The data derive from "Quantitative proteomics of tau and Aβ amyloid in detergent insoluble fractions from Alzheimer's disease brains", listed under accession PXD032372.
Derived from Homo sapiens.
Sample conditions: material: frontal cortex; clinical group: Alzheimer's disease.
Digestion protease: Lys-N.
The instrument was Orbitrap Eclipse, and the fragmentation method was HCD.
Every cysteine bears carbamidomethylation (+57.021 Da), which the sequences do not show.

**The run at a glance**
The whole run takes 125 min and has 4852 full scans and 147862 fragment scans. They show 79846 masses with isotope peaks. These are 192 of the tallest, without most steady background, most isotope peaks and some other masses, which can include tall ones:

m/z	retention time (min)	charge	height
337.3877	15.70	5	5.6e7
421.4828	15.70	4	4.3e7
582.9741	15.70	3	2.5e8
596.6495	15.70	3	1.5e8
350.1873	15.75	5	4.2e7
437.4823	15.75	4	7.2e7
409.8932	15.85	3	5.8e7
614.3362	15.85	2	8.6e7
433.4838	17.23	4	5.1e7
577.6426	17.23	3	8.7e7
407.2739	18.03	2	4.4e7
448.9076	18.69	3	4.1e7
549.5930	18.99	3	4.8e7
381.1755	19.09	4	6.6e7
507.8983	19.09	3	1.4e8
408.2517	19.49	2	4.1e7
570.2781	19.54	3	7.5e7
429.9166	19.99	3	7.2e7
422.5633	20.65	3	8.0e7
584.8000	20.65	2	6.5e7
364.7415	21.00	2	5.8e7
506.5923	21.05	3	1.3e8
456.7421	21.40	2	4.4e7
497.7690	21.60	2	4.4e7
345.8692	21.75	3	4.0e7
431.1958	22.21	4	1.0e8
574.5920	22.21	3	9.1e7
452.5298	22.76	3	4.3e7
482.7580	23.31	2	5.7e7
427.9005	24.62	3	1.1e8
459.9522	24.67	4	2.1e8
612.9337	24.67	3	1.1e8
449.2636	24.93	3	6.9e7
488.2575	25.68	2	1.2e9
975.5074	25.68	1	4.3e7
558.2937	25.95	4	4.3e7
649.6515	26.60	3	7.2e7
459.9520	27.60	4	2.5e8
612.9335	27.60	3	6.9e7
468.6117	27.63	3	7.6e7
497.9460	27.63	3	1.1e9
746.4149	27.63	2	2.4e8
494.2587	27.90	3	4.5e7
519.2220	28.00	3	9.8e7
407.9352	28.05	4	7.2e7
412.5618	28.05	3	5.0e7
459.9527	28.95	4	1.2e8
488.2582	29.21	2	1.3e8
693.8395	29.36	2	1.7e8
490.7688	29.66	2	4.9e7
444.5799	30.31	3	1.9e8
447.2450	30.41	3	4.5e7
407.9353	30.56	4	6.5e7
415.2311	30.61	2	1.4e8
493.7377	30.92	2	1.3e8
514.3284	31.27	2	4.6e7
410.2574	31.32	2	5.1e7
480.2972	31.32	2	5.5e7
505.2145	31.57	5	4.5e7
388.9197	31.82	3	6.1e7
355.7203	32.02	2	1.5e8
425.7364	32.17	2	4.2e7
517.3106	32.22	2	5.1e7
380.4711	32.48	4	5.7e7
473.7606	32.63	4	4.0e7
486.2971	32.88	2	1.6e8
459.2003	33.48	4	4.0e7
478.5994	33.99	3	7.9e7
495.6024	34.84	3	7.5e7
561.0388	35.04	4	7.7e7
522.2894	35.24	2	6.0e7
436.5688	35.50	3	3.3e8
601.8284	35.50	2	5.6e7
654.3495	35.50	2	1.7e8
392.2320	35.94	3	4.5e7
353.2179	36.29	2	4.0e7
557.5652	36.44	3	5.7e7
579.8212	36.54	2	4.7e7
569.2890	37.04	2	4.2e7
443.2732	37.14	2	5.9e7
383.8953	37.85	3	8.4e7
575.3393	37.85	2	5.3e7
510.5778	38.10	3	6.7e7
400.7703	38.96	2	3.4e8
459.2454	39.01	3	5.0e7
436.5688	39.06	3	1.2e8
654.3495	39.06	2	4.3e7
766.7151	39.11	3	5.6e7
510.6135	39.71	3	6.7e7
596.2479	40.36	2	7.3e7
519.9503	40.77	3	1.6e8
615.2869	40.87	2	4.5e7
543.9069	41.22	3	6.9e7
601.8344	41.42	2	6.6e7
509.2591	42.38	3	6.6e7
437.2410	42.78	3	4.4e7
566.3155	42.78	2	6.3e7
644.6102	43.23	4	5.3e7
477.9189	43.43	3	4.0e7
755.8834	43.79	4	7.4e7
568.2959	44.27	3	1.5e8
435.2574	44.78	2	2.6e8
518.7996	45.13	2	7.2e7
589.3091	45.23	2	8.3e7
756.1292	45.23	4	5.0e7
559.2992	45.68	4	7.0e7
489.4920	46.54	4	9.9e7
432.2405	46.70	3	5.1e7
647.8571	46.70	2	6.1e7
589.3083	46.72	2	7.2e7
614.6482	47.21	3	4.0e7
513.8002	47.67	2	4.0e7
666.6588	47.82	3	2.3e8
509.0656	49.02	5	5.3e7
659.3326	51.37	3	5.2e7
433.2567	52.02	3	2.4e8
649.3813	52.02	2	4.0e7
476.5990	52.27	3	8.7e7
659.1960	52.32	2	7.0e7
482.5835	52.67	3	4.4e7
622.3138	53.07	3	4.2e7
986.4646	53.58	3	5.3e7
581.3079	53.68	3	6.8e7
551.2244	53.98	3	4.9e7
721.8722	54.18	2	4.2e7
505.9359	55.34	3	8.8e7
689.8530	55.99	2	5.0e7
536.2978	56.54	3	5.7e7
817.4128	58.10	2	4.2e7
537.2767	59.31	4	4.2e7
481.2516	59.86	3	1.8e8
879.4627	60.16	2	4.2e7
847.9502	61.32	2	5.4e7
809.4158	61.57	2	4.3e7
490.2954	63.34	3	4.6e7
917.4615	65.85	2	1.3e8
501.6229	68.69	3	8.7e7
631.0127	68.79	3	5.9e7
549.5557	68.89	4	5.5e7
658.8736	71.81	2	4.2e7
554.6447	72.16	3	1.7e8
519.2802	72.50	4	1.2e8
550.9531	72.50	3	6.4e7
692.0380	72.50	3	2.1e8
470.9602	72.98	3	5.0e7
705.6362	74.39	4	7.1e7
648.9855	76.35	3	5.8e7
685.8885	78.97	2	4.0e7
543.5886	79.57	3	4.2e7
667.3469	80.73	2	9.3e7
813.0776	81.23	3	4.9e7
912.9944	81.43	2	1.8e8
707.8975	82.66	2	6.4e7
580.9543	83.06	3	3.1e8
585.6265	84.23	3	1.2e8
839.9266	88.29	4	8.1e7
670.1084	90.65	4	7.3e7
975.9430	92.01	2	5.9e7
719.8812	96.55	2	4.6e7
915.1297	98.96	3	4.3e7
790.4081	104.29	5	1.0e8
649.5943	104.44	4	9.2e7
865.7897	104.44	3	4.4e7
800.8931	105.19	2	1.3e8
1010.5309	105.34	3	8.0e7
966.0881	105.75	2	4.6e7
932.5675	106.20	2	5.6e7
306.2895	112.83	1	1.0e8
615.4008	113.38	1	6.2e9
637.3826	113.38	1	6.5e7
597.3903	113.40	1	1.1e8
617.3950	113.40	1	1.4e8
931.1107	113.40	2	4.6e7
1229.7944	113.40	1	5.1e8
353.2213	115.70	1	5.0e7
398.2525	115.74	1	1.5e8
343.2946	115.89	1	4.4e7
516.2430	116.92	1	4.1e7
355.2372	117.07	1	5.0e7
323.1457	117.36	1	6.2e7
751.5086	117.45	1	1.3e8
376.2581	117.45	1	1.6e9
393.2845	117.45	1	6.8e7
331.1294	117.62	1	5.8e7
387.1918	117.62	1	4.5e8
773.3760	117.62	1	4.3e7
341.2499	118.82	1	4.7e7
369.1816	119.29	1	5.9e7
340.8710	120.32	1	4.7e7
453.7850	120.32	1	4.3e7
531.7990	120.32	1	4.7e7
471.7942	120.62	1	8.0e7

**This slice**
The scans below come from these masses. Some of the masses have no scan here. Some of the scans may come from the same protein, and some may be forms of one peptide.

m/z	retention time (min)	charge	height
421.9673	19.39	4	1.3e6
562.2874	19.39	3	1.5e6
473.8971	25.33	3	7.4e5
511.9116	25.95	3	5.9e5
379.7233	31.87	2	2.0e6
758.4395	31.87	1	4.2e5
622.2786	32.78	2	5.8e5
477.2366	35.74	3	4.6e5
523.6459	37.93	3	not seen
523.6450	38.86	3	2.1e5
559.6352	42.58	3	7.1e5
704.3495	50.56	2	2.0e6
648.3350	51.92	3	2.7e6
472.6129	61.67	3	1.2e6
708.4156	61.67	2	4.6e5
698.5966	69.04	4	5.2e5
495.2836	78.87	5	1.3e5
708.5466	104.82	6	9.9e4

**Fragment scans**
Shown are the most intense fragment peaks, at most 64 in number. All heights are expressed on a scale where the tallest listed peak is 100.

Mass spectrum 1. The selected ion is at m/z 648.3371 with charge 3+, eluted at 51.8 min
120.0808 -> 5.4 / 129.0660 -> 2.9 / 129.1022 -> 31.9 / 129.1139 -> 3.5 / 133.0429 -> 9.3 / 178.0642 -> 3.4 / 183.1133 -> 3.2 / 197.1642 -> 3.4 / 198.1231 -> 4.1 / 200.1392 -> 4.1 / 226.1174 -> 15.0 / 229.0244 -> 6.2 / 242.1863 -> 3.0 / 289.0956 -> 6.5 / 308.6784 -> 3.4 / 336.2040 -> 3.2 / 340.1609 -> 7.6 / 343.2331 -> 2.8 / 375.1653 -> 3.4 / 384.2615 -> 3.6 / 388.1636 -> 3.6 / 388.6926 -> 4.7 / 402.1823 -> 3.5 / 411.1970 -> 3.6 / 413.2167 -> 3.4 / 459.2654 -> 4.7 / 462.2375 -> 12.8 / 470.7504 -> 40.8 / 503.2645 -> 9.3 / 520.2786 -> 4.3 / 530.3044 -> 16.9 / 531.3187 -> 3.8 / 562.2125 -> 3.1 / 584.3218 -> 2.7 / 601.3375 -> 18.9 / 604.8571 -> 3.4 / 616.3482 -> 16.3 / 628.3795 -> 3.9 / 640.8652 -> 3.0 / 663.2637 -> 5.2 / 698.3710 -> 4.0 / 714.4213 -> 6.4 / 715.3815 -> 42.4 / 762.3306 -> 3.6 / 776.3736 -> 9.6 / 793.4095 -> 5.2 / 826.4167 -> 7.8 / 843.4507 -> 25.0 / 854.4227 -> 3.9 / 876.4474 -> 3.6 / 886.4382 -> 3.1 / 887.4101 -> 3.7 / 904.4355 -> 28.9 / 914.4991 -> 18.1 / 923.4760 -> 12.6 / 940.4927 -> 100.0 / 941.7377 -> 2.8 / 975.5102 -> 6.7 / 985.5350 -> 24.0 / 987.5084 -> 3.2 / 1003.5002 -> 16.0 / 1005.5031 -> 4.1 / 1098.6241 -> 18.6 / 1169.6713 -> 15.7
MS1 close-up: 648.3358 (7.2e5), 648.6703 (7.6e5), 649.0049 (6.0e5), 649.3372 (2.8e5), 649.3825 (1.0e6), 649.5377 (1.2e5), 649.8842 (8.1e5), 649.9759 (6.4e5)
Hits:
- KITCLCQVPQNAANRGL (0.99)
Explained peaks: {"immonium R": 129.1139, "immonium C(cam)": 133.0429, "internal PQ-CO": 198.1231, "internal PQ": 226.1174, "b2": 242.1863, "internal CQ": 289.0956, "b5++": 308.6784, "internal PQN": 340.1609, "b3": 343.2331, "internal CQV": 388.1636, "b6++": 388.6926, "internal LCQ": 402.1823, "internal PQNA": 411.1970, "y4": 459.2654, "y9-NH3++": 462.2375, "y9++": 470.7504, "b4": 503.2645, "y10++": 520.2786, "y5": 530.3044, "internal CLCQ": 562.2125, "y11++": 584.3218, "y6": 601.3375, "b5": 616.3482, "y7": 715.3815, "b6": 776.3736, "y8-NH3": 826.4167, "y8": 843.4507, "b7-H2O": 886.4382, "b7-NH3": 887.4101, "b7": 904.4355, "y9-NH3": 923.4760, "y9": 940.4927, "a8": 975.5102, "b8": 1003.5002}

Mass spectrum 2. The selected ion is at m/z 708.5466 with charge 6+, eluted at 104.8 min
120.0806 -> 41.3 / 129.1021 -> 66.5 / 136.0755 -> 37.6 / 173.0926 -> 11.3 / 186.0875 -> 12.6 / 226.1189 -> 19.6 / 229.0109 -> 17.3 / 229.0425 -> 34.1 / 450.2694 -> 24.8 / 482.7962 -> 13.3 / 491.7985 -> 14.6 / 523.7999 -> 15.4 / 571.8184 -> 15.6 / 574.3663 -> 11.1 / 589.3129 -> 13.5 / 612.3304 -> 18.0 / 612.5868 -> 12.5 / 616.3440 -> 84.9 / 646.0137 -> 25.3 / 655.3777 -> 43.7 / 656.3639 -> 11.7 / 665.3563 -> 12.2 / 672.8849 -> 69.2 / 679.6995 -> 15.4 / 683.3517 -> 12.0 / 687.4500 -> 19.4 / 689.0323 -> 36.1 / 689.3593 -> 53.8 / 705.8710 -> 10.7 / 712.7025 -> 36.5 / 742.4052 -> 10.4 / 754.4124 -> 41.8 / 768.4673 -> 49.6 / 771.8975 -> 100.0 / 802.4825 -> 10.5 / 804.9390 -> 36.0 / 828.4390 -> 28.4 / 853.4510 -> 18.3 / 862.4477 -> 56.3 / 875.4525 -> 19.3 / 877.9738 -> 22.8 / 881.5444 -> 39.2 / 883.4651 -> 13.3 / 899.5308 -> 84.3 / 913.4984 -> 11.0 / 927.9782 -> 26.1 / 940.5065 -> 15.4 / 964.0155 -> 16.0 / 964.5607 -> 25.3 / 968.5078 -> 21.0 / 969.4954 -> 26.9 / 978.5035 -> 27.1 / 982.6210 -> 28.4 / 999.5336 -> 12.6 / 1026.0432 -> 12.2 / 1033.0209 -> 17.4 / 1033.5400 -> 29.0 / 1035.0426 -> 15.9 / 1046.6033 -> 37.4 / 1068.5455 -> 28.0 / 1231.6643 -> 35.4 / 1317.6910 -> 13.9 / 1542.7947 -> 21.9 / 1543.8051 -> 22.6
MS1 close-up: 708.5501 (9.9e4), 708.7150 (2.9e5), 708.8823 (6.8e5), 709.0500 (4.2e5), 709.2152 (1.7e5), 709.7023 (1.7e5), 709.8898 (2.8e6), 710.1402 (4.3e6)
Hits:
- KAQTAPNKDVQREIADLGEALATAVIPQWQKDELRETL (0.90)
Explained peaks: {"b16+++": 589.3129, "b18+++": 646.0137, "b19+++": 689.0323, "b20+++": 712.7025, "y6-H2O": 742.4052, "y12++": 771.8975, "y13++": 828.4390, "y7": 875.4525, "y14++": 877.9738, "b16++": 883.4651, "y15++": 913.4984, "y16++": 964.0155, "b18++": 968.5078, "y17++": 999.5336, "b19++": 1033.0209, "b20++": 1068.5455, "y10": 1317.6910, "y12": 1542.7947, "y12 isotope": 1543.8051}

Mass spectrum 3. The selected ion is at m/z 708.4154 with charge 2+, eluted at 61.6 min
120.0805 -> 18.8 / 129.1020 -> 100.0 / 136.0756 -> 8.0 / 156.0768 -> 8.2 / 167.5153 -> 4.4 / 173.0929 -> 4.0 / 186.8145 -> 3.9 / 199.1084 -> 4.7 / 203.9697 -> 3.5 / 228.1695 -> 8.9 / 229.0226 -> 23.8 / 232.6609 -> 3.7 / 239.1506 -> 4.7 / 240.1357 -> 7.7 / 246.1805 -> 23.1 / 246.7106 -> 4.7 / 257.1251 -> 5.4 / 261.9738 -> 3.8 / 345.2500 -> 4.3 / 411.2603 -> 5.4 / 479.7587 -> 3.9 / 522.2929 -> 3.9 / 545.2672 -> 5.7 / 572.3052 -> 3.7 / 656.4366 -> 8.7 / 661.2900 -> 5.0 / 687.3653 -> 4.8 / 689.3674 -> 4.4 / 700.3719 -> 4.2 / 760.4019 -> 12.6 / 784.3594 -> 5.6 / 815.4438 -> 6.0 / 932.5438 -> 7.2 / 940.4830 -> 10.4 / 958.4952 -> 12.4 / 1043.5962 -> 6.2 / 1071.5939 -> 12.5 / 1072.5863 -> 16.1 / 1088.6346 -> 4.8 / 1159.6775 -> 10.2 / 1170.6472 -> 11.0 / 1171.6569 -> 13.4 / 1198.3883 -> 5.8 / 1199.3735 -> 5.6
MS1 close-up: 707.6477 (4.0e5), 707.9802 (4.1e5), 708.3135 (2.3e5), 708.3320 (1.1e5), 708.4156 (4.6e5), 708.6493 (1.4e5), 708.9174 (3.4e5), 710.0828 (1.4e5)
Hits:
- KQAGVFEPTIVKV (0.99)
Explained peaks: {"immonium F": 120.0805, "y2-H2O": 228.1695, "b2-H2O": 239.1506, "b2-NH3": 240.1357, "y2": 246.1805, "internal QAG": 257.1251, "y3": 345.2500, "internal PTIV": 411.2603, "b9++": 479.7587, "y6": 656.4366, "b7": 760.4019, "y8": 932.5438, "b9-H2O": 940.4830, "b9": 958.4952, "a10": 1043.5962, "b10": 1071.5939, "y10": 1088.6346, "y11": 1159.6775, "b11": 1170.6472, "b11 isotope": 1171.6569}

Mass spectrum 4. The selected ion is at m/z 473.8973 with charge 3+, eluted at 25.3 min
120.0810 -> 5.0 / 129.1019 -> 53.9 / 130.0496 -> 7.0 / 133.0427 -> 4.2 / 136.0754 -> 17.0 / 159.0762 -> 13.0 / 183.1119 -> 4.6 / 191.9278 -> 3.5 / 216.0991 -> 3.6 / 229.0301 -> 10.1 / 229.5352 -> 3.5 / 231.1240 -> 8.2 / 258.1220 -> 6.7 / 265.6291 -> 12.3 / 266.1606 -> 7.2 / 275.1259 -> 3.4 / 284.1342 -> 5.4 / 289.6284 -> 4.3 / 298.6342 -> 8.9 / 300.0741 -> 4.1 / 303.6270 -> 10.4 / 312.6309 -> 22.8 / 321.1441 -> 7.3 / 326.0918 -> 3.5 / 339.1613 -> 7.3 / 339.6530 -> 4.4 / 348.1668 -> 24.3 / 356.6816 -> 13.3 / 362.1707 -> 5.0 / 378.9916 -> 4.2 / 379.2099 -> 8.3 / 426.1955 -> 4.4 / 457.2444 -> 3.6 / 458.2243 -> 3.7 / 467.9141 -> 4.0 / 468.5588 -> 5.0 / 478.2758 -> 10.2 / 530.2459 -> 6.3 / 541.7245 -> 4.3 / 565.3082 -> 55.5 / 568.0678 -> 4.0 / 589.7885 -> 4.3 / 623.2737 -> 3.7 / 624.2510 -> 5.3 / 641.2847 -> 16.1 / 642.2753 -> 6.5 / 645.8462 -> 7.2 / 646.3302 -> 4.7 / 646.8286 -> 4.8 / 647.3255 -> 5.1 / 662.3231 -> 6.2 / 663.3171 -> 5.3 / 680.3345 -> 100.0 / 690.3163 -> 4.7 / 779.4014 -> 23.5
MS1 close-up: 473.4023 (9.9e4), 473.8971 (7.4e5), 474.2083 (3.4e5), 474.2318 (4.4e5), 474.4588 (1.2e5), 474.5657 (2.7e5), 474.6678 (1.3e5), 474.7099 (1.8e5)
Hits:
- KHCSQVDSVRGF (0.99)
Explained peaks: {"immonium F": 120.0810, "immonium C(cam)": 133.0427, "internal SQ": 216.0991, "b2": 266.1606, "b5-NH3++": 312.6309, "b5++": 321.1441, "y3": 379.2099, "b3": 426.1955, "y4": 478.2758, "y5": 565.3082, "b5-H2O": 623.2737, "b5-NH3": 624.2510, "b5": 641.2847, "y6-H2O": 662.3231, "y6": 680.3345, "y7": 779.4014}

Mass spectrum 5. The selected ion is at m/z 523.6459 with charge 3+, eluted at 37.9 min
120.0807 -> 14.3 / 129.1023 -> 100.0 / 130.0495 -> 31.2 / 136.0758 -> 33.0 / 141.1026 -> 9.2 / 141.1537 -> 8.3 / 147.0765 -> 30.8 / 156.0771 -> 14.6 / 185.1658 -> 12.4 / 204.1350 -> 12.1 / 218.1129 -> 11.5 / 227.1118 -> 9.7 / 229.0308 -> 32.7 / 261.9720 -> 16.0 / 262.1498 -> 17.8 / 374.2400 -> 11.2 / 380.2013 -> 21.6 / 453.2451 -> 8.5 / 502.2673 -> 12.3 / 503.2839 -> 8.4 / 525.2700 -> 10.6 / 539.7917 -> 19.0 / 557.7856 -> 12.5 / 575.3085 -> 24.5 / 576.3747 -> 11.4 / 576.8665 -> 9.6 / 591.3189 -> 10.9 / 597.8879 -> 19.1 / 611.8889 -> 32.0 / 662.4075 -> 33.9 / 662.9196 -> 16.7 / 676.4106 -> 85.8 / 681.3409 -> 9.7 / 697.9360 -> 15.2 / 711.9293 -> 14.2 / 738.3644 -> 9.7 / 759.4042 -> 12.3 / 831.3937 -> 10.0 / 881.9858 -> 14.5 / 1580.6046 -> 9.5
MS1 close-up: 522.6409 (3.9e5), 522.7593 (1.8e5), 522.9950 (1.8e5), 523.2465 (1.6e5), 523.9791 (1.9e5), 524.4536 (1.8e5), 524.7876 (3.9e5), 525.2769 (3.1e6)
Hits:
- KGIRRIVAVTGAEAQ (0.90)
Explained peaks: {"y1-NH3": 130.0495, "b3-H2O++": 141.1026, "y1": 147.0765, "y2": 218.1129, "b11++": 576.3747, "b12++": 611.8889, "b13++": 676.4106, "b14++": 711.9293}

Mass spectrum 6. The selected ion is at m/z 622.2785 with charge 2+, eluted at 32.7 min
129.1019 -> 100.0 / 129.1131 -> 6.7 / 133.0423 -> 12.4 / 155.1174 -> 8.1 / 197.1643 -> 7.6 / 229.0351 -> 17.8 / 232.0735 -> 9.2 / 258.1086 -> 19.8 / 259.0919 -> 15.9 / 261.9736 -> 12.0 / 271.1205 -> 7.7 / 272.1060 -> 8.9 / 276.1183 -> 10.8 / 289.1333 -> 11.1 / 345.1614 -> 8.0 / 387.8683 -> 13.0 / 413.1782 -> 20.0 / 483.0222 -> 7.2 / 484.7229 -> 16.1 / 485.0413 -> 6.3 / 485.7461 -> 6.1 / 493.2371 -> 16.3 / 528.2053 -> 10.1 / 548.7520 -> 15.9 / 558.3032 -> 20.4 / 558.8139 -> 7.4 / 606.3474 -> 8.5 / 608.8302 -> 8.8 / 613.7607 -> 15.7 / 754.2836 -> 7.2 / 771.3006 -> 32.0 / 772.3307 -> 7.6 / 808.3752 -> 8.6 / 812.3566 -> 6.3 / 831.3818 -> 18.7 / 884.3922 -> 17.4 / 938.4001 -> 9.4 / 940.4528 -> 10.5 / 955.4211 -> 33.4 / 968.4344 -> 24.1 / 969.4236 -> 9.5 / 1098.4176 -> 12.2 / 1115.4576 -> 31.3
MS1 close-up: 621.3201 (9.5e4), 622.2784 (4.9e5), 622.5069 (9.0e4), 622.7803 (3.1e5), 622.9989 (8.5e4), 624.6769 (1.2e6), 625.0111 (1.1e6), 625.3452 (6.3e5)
Hits:
- KCALGWDHQE (0.99)
Explained peaks: {"immonium C(cam)": 133.0423, "internal CA": 232.0735, "y2-H2O": 258.1086, "y2-NH3": 259.0919, "b2-H2O": 271.1205, "b2-NH3": 272.1060, "y2": 276.1183, "b2": 289.1333, "internal CAL": 345.1614, "y3": 413.1782, "b8++": 484.7229, "y4": 528.2053, "b9++": 548.7520, "prec-NH3++": 613.7607, "y6-NH3": 754.2836, "y6": 771.3006, "b7": 831.3818, "y7": 884.3922, "y8-NH3": 938.4001, "y8": 955.4211, "b8": 968.4344, "y9-NH3": 1098.4176, "y9": 1115.4576}

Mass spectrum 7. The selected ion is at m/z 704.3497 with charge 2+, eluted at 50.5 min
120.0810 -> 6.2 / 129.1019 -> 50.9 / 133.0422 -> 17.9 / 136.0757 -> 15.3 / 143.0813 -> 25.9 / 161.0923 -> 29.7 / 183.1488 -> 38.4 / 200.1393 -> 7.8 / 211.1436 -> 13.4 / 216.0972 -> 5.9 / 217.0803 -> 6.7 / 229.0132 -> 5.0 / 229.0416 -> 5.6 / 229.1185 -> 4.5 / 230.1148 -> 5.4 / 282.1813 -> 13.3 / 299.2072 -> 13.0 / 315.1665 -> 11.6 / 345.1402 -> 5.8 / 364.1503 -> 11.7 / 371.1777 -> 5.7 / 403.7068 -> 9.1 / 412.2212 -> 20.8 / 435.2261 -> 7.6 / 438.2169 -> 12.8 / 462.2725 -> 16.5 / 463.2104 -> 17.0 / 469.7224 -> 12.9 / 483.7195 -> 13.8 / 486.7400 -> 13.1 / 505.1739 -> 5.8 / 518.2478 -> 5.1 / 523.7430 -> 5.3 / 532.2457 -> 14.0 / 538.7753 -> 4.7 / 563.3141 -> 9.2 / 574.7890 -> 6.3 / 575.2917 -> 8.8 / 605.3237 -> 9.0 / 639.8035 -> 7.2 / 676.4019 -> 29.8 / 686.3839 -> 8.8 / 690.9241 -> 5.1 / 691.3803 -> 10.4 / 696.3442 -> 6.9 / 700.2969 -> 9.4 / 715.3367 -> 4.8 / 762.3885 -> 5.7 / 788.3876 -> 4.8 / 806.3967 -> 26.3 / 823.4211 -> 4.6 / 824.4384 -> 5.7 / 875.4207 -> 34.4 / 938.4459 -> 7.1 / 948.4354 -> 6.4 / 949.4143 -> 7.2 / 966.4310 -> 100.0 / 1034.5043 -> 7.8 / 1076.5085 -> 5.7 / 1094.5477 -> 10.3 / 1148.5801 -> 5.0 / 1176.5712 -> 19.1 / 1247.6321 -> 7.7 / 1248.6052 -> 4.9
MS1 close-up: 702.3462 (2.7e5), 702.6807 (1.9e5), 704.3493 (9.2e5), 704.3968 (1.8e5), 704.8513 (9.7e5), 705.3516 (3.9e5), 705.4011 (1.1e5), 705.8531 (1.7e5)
Hits:
- KAVYTQDCPLAAA (0.99)
Explained peaks: {"immonium C(cam)": 133.0422, "immonium Y": 136.0757, "y2-H2O": 143.0813, "y2": 161.0923, "b2": 200.1393, "b3-NH3": 282.1813, "b3": 299.2072, "internal TQD": 345.1402, "internal CPL": 371.1777, "b7++": 403.7068, "internal AVYT": 435.2261, "b4": 462.2725, "b8++": 483.7195, "internal TQDC": 505.1739, "b9-NH3++": 523.7430, "b9++": 532.2457, "b5": 563.3141, "b6": 691.3803, "b7-H2O": 788.3876, "b7": 806.3967, "a8": 938.4459, "b8-H2O": 948.4354, "b8-NH3": 949.4143, "b8": 966.4310, "a10": 1148.5801, "b10": 1176.5712, "b11": 1247.6321}

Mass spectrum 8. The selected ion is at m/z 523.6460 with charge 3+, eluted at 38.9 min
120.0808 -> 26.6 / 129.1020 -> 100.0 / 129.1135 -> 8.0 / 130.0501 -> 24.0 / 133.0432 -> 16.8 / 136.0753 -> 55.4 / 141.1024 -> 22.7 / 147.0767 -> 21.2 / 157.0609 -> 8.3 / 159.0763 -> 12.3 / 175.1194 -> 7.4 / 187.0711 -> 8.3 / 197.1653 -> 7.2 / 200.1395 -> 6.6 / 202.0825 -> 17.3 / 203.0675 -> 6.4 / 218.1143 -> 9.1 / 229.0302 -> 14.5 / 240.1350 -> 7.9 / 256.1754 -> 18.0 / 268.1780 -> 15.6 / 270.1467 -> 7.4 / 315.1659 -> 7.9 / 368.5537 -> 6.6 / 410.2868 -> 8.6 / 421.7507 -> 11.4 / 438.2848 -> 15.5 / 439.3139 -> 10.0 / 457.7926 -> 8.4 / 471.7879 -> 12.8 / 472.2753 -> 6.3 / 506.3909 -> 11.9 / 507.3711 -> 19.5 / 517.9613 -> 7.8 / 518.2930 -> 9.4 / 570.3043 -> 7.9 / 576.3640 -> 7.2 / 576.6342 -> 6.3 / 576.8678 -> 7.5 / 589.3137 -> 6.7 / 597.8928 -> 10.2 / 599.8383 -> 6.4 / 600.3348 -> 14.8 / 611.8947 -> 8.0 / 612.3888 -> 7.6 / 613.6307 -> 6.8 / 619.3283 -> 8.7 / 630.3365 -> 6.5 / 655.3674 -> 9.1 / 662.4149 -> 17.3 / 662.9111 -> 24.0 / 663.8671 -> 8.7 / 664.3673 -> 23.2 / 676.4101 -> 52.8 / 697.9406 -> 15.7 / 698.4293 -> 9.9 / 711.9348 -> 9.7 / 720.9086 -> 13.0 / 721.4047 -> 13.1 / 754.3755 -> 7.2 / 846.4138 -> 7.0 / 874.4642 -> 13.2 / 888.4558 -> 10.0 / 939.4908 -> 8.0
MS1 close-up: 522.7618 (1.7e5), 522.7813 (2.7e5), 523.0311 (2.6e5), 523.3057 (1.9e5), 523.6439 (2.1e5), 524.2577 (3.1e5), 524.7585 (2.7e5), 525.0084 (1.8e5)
Same precursor as scan 5. Shared peaks include that scan's b11++, b12++, b13++, b14++, y1 and y2.
Hits:
- KGIRRIVAVTGAEAQ (0.90)
Explained peaks: {"immonium R": 129.1135, "y1-NH3": 130.0501, "b3-H2O++": 141.1024, "y1": 147.0767, "y2": 218.1143, "b4-NH3": 438.2848, "prec-NH3+++": 517.9613, "prec-NH3+++ isotope": 518.2930, "b11++": 576.3640, "b11++ isotope": 576.8678, "b12++": 611.8947, "b13++": 676.4101, "b14++": 711.9348, "y14++": 720.9086, "y14++ isotope": 721.4047}

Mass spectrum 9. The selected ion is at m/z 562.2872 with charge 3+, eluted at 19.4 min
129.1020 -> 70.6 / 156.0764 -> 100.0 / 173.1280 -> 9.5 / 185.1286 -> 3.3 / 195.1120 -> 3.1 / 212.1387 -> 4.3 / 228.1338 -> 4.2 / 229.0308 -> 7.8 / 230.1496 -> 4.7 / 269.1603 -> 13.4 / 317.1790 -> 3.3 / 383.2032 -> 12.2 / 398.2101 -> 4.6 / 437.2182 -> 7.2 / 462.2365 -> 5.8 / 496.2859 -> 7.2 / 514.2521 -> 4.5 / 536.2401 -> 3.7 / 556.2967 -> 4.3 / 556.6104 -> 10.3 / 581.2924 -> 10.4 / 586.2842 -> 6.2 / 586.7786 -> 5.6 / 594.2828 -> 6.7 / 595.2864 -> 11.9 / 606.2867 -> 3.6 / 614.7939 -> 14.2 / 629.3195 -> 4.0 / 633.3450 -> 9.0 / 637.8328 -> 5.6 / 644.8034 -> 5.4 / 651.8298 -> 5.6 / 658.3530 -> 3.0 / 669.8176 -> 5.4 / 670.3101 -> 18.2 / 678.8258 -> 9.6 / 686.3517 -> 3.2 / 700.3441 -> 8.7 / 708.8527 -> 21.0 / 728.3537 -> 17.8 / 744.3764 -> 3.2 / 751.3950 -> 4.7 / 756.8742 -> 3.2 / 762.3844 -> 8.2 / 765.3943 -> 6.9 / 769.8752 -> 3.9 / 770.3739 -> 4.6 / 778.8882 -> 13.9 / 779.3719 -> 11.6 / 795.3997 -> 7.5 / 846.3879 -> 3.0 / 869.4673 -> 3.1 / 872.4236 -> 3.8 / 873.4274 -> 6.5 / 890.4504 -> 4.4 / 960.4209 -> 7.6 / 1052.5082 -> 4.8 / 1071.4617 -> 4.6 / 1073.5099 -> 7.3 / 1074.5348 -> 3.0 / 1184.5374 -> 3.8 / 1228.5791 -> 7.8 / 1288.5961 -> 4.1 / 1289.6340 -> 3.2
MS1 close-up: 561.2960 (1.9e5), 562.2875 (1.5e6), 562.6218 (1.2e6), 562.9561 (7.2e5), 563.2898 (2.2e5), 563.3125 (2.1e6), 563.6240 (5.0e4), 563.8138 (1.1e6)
Hits:
- KTVQGSGHQEHINIH (0.99)
Explained peaks: {"y1": 156.0764, "b2-H2O": 212.1387, "internal VQ": 228.1338, "b2": 230.1496, "y2": 269.1603, "y5++": 317.1790, "y3": 383.2032, "b8++": 398.2101, "y7-NH3++": 437.2182, "b9++": 462.2365, "y4": 496.2859, "y8++": 514.2521, "prec-NH3+++": 556.6104, "y10++": 586.2842, "b11-NH3++": 586.7786, "b11++": 595.2864, "y11-NH3++": 606.2867, "y11++": 614.7939, "y5": 633.3450, "b12++": 651.8298, "b7": 658.3530, "y12-H2O++": 669.8176, "y12-NH3++": 670.3101, "y12++": 678.8258, "b13-NH3++": 700.3441, "b13++": 708.8527, "y13++": 728.3537, "y6-H2O": 744.3764, "b14-NH3++": 756.8742, "y6": 762.3844, "b14++": 765.3943, "y14-H2O++": 769.8752, "y14-NH3++": 770.3739, "y14++": 778.8882, "b8": 795.3997, "y7-H2O": 872.4236, "y7-NH3": 873.4274, "y7": 890.4504, "b10": 1052.5082, "y11": 1228.5791}

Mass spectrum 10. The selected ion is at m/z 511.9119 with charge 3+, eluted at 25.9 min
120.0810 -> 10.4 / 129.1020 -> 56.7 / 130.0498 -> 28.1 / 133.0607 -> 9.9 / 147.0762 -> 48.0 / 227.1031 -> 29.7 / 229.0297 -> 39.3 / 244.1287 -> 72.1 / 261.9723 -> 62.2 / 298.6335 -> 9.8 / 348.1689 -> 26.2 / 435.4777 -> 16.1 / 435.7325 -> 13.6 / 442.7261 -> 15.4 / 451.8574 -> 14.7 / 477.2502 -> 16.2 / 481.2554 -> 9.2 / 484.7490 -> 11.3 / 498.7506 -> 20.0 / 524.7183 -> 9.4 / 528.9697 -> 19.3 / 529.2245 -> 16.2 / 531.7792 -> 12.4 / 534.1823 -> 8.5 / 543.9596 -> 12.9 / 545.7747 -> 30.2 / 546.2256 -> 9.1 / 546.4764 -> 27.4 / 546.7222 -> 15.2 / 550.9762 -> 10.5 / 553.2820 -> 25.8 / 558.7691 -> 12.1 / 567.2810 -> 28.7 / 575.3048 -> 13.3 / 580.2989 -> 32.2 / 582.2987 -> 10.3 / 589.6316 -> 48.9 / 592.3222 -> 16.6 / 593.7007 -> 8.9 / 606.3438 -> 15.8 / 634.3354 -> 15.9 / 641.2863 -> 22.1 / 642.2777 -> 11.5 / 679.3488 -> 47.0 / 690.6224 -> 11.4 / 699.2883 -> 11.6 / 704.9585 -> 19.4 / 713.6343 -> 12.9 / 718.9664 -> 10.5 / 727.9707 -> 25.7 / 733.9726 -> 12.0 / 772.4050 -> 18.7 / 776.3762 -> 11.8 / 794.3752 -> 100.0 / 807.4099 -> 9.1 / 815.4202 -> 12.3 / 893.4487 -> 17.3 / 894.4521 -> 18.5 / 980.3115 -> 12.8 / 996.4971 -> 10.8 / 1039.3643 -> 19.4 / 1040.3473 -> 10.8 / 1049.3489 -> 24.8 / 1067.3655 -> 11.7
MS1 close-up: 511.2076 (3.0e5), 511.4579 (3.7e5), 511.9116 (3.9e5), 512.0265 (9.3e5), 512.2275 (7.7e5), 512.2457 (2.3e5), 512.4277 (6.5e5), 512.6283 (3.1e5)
Compared with scan 4, this peptide measures about 114.04 Da heavier. Recurring here: scan 4's b5. Moved by the same mass: scan 4's y4 to 592.3222 (y6 here), y5 to 679.3488 (y7 here), y6 to 794.3752 (y8 here), y7 to 893.4487 (y9 here).
Hits:
- KHCSQVDSVRGFGG (0.90)
Explained peaks: {"immonium F": 120.0810, "y2": 133.0607, "y11-H2O++": 545.7747, "y6-NH3": 575.3048, "y6": 592.3222, "b5": 641.2863, "y7": 679.3488, "y8-H2O": 776.3762, "y8": 794.3752, "y9": 893.4487, "y9 isotope": 894.4521}

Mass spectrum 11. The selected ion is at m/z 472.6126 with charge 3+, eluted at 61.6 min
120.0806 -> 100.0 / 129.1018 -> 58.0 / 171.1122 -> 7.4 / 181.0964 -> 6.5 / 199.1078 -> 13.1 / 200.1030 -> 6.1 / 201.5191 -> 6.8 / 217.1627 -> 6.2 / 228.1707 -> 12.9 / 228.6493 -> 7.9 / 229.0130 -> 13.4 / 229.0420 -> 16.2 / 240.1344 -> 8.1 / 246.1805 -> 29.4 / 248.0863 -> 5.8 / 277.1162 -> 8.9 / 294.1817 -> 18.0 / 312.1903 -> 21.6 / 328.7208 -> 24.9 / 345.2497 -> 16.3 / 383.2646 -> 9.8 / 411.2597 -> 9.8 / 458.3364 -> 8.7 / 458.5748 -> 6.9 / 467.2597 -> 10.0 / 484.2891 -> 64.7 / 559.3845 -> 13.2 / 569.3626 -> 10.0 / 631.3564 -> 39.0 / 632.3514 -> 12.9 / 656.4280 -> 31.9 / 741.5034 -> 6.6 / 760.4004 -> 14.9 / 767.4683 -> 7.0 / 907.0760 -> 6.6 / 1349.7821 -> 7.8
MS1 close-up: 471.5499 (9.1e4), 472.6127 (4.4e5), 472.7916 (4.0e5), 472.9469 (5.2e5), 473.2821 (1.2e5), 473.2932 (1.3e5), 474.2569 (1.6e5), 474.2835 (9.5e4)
Same neutral mass as scan 3, at another charge and at about the same time. The peaks in common include scan 3's b7, y2, y3 and y6.
Hits:
- KQAGVFEPTIVKV (0.99)
Explained peaks: {"b2-H2O++": 120.0806, "internal PT-CO": 171.1122, "internal PT-H2O": 181.0964, "internal PT": 199.1078, "internal QA": 200.1030, "y2-H2O": 228.1707, "b2-NH3": 240.1344, "y2": 246.1805, "internal FE": 277.1162, "internal PTI-H2O": 294.1817, "internal PTI": 312.1903, "y6++": 328.7208, "y3": 345.2497, "internal PTIV": 411.2597, "y4": 458.3364, "b5-NH3": 467.2597, "b5": 484.2891, "y5": 559.3845, "b6": 631.3564, "y6": 656.4280, "b7": 760.4004, "y7-H2O": 767.4683}

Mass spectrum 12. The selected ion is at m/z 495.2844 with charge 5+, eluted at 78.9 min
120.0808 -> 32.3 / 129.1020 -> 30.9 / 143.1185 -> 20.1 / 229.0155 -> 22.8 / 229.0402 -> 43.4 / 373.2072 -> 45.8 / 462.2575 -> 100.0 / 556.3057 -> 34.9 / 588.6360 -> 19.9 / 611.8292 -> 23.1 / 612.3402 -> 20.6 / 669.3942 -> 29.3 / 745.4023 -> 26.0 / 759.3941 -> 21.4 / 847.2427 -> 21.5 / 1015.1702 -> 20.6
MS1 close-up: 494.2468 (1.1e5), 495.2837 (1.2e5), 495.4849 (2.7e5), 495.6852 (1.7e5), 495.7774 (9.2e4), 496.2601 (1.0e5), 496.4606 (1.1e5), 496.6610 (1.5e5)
Hits:
- KINEAIVAVQAIIADPKTDHRLG (0.60)
Explained peaks: {"y8++": 462.2575, "b5": 556.3057, "y11++": 611.8292, "b6": 669.3942, "y14-NH3++": 759.3941}

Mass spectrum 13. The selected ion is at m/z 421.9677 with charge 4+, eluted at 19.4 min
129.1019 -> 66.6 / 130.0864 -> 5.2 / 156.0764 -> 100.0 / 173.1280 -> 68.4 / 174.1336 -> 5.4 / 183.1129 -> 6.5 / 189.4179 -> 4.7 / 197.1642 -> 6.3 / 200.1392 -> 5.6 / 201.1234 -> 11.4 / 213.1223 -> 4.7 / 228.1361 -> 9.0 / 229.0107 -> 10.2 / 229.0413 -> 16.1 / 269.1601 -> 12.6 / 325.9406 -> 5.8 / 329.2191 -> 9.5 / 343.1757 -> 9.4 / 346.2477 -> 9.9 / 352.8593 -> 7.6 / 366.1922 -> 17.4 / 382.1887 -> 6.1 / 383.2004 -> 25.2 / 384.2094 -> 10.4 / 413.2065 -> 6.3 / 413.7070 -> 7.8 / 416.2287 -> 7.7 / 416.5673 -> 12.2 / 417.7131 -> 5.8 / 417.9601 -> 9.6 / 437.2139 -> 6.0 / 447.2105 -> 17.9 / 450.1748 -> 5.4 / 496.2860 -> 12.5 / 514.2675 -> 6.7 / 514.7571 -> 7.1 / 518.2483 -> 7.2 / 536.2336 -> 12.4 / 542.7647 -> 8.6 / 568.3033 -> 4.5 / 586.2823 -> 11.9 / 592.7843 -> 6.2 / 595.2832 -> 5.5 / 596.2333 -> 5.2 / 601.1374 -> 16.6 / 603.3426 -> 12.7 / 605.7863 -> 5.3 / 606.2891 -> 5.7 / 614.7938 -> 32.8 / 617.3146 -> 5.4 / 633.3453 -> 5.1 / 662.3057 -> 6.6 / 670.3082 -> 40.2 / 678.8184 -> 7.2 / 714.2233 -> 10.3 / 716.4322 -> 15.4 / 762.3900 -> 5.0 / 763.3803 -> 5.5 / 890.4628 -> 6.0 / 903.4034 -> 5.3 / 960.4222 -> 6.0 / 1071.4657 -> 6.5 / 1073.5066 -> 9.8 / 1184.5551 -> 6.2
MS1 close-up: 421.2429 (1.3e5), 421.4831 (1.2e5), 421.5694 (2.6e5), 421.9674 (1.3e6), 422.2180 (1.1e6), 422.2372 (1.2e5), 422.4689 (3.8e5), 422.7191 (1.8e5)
The same neutral mass as scan 9, in a different charge state and at about the same time. The peaks in common include scan 9's y3, y4, y5, y6, y7, y10++, y11++ and y12++.
Hits:
- KTVQGSGHQEHINIH (0.99)
Explained peaks: {"y1": 156.0764, "internal TV-CO": 173.1280, "internal TV-CO isotope": 174.1336, "internal TV-H2O": 183.1129, "internal VQ-CO": 200.1392, "internal TV": 201.1234, "b2-NH3": 213.1223, "internal VQ": 228.1361, "y2": 269.1601, "b3": 329.2191, "y8+++": 343.1757, "y3": 383.2004, "prec-NH3++++": 417.7131, "prec-NH3++++ isotope": 417.9601, "y7-NH3++": 437.2139, "y4": 496.2860, "b10-NH3++": 518.2483, "y9++": 542.7647, "y10++": 586.2823, "b11++": 595.2832, "y11-H2O++": 605.7863, "y11-NH3++": 606.2891, "y11++": 614.7938, "y5": 633.3453, "y12-NH3++": 670.3082, "y12++": 678.8184, "y6": 762.3900, "y7": 890.4628}

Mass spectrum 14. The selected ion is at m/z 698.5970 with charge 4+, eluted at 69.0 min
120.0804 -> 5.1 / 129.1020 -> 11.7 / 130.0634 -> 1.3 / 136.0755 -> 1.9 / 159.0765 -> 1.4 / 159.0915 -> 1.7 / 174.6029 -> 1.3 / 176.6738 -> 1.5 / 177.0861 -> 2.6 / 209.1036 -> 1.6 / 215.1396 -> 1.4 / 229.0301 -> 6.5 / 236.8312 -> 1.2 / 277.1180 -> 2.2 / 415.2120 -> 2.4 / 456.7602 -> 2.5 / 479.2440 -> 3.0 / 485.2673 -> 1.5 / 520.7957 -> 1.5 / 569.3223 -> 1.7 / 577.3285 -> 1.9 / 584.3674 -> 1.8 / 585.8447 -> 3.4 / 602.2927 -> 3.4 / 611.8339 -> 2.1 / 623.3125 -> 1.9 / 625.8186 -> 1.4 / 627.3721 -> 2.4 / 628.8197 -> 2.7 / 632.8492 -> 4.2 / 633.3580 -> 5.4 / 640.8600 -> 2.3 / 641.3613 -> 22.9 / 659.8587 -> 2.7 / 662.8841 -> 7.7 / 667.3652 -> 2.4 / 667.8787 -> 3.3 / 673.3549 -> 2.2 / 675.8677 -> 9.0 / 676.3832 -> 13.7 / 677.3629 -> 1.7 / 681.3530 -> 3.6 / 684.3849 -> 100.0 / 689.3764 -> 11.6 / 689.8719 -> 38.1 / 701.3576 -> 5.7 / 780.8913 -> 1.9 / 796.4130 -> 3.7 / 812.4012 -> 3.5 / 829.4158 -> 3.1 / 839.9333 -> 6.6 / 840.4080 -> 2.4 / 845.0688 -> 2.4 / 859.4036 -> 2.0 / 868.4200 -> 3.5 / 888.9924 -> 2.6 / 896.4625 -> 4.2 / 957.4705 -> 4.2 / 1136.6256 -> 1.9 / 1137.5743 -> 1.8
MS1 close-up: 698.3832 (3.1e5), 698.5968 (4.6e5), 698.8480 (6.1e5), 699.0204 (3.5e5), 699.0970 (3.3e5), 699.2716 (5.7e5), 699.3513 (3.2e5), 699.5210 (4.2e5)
Hits:
- KASEWVQQVSGLMDGKGGGKDVSAQATG (0.60)
Explained peaks: {"y2-H2O": 159.0765, "immonium W": 159.0915, "y2": 177.0861, "b7++": 415.2120, "b8++": 479.2440, "b5": 602.2927, "b6": 701.3576, "b7-NH3": 812.4012, "b7": 829.4158, "y9-NH3": 859.4036, "y19++": 868.4200, "b8": 957.4705}

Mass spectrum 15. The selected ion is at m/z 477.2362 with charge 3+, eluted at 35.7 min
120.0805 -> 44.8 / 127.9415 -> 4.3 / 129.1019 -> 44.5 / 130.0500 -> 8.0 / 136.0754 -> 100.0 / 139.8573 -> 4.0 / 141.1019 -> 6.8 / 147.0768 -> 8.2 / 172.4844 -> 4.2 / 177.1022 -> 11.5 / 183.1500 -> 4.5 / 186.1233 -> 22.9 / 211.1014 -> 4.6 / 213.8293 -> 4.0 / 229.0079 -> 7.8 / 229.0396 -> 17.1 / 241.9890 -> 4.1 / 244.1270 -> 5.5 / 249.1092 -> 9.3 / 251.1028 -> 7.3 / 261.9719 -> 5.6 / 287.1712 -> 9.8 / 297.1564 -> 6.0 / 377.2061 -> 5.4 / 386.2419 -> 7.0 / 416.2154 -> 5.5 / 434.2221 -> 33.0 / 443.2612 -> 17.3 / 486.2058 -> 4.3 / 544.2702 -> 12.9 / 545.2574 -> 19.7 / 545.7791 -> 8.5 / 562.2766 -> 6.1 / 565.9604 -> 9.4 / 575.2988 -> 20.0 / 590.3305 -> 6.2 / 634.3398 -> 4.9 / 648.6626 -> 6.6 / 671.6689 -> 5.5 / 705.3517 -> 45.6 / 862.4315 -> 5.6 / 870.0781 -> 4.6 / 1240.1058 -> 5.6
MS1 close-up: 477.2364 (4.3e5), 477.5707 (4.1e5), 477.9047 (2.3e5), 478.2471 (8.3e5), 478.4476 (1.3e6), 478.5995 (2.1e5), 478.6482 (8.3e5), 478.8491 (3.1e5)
Hits:
- KSAVGFDYQGKTE (0.99)
Explained peaks: {"immonium F": 120.0805, "y1-H2O": 130.0500, "immonium Y": 136.0754, "internal GK": 186.1233, "y2": 249.1092, "b3": 287.1712, "y3": 377.2061, "b4": 386.2419, "y4-H2O": 416.2154, "y4": 434.2221, "b5": 443.2612, "y5-H2O": 544.2702, "y5-NH3": 545.2574, "y5": 562.2766, "b6": 590.3305, "b7": 705.3517}

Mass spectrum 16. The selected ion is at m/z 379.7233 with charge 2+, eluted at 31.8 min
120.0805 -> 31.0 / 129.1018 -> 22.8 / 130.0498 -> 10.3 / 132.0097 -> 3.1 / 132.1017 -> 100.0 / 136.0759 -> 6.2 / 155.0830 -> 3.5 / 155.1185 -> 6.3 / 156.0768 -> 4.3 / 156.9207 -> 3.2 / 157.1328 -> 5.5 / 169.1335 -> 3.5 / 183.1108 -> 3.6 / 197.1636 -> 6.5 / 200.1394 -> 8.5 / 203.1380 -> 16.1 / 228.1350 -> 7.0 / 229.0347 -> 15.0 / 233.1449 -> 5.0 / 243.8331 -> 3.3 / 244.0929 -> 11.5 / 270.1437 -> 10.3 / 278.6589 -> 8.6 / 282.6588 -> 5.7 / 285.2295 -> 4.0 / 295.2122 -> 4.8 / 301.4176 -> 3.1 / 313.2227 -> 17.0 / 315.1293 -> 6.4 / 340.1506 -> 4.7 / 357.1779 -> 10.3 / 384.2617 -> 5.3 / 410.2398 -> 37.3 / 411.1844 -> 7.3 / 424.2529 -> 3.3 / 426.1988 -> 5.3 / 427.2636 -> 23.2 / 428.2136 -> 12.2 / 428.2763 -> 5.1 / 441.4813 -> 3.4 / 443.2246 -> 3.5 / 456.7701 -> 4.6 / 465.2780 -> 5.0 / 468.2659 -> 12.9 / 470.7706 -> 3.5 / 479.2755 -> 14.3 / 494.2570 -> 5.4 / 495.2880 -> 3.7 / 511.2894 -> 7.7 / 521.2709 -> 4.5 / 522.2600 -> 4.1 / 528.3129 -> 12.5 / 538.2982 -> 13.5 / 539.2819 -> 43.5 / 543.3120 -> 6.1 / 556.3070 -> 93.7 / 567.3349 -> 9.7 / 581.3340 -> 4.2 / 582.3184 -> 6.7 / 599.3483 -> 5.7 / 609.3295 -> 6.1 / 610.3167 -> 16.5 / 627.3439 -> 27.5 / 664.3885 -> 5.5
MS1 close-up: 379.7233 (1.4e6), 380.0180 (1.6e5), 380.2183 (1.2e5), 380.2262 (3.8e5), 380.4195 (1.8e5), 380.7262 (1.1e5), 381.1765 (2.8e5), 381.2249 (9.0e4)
Hits:
- KALNEAL (0.85)
Explained peaks: {"y1": 132.1017, "b2-NH3": 183.1108, "b2": 200.1394, "y2": 203.1380, "internal LN": 228.1350, "internal NE": 244.0929, "b5-NH3++": 270.1437, "b5++": 278.6589, "a3": 285.2295, "b3-H2O": 295.2122, "b3": 313.2227, "internal NEA": 315.1293, "internal LNE": 357.1779, "b4-NH3": 410.2398, "b4": 427.2636, "y4-H2O": 428.2136, "a5": 528.3129, "b5-H2O": 538.2982, "b5-NH3": 539.2819, "b5": 556.3070, "a6": 599.3483, "b6-H2O": 609.3295, "b6-NH3": 610.3167, "b6": 627.3439}

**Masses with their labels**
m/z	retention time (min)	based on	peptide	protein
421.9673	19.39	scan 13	KTVQGSGHQEHINIH	CTTN
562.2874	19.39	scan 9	KTVQGSGHQEHINIH	CTTN
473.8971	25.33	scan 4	KHCSQVDSVRGF	CTTN
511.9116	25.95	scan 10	KHCSQVDSVRGFGG	CTTN
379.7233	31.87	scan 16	KALNEAL	AARS1
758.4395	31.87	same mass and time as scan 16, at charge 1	KALNEAL	AARS1
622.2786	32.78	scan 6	KCALGWDHQE	CTTN
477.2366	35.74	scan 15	KSAVGFDYQGKTE	CTTN
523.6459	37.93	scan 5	KGIRRIVAVTGAEAQ	AARS1
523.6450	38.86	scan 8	KGIRRIVAVTGAEAQ	AARS1
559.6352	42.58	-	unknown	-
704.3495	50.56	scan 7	KAVYTQDCPLAAA	AARS1
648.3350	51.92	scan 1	KITCLCQVPQNAANRGL	AARS1
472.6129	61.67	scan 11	KQAGVFEPTIVKV	TCP1
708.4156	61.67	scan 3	KQAGVFEPTIVKV	TCP1
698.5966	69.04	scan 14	KASEWVQQVSGLMDGKGGGKDVSAQATG (uncertain)	AARS1, if the peptide is right
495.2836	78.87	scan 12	KINEAIVAVQAIIADPKTDHRLG (uncertain)	RTRAF, if the peptide is right
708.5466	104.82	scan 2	KAQTAPNKDVQREIADLGEALATAVIPQWQKDELRETL	AARS1

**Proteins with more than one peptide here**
- Scans 1, 2, 5, 7, 8 and 16: 5 peptides of Alanine--tRNA ligase, cytoplasmic (AARS1, P49588). These scans cover residues 664-676, 747-761, 782-819, 869-875 and 898-914 of its 968 residues. Scan 14 may belong here too.
- Scans 4, 6, 9, 10, 13 and 15: 5 peptides of Src substrate cortactin (CTTN, Q14247). These scans cover residues 42-56, 110-123, 171-183 and 245-254 of its 550 residues.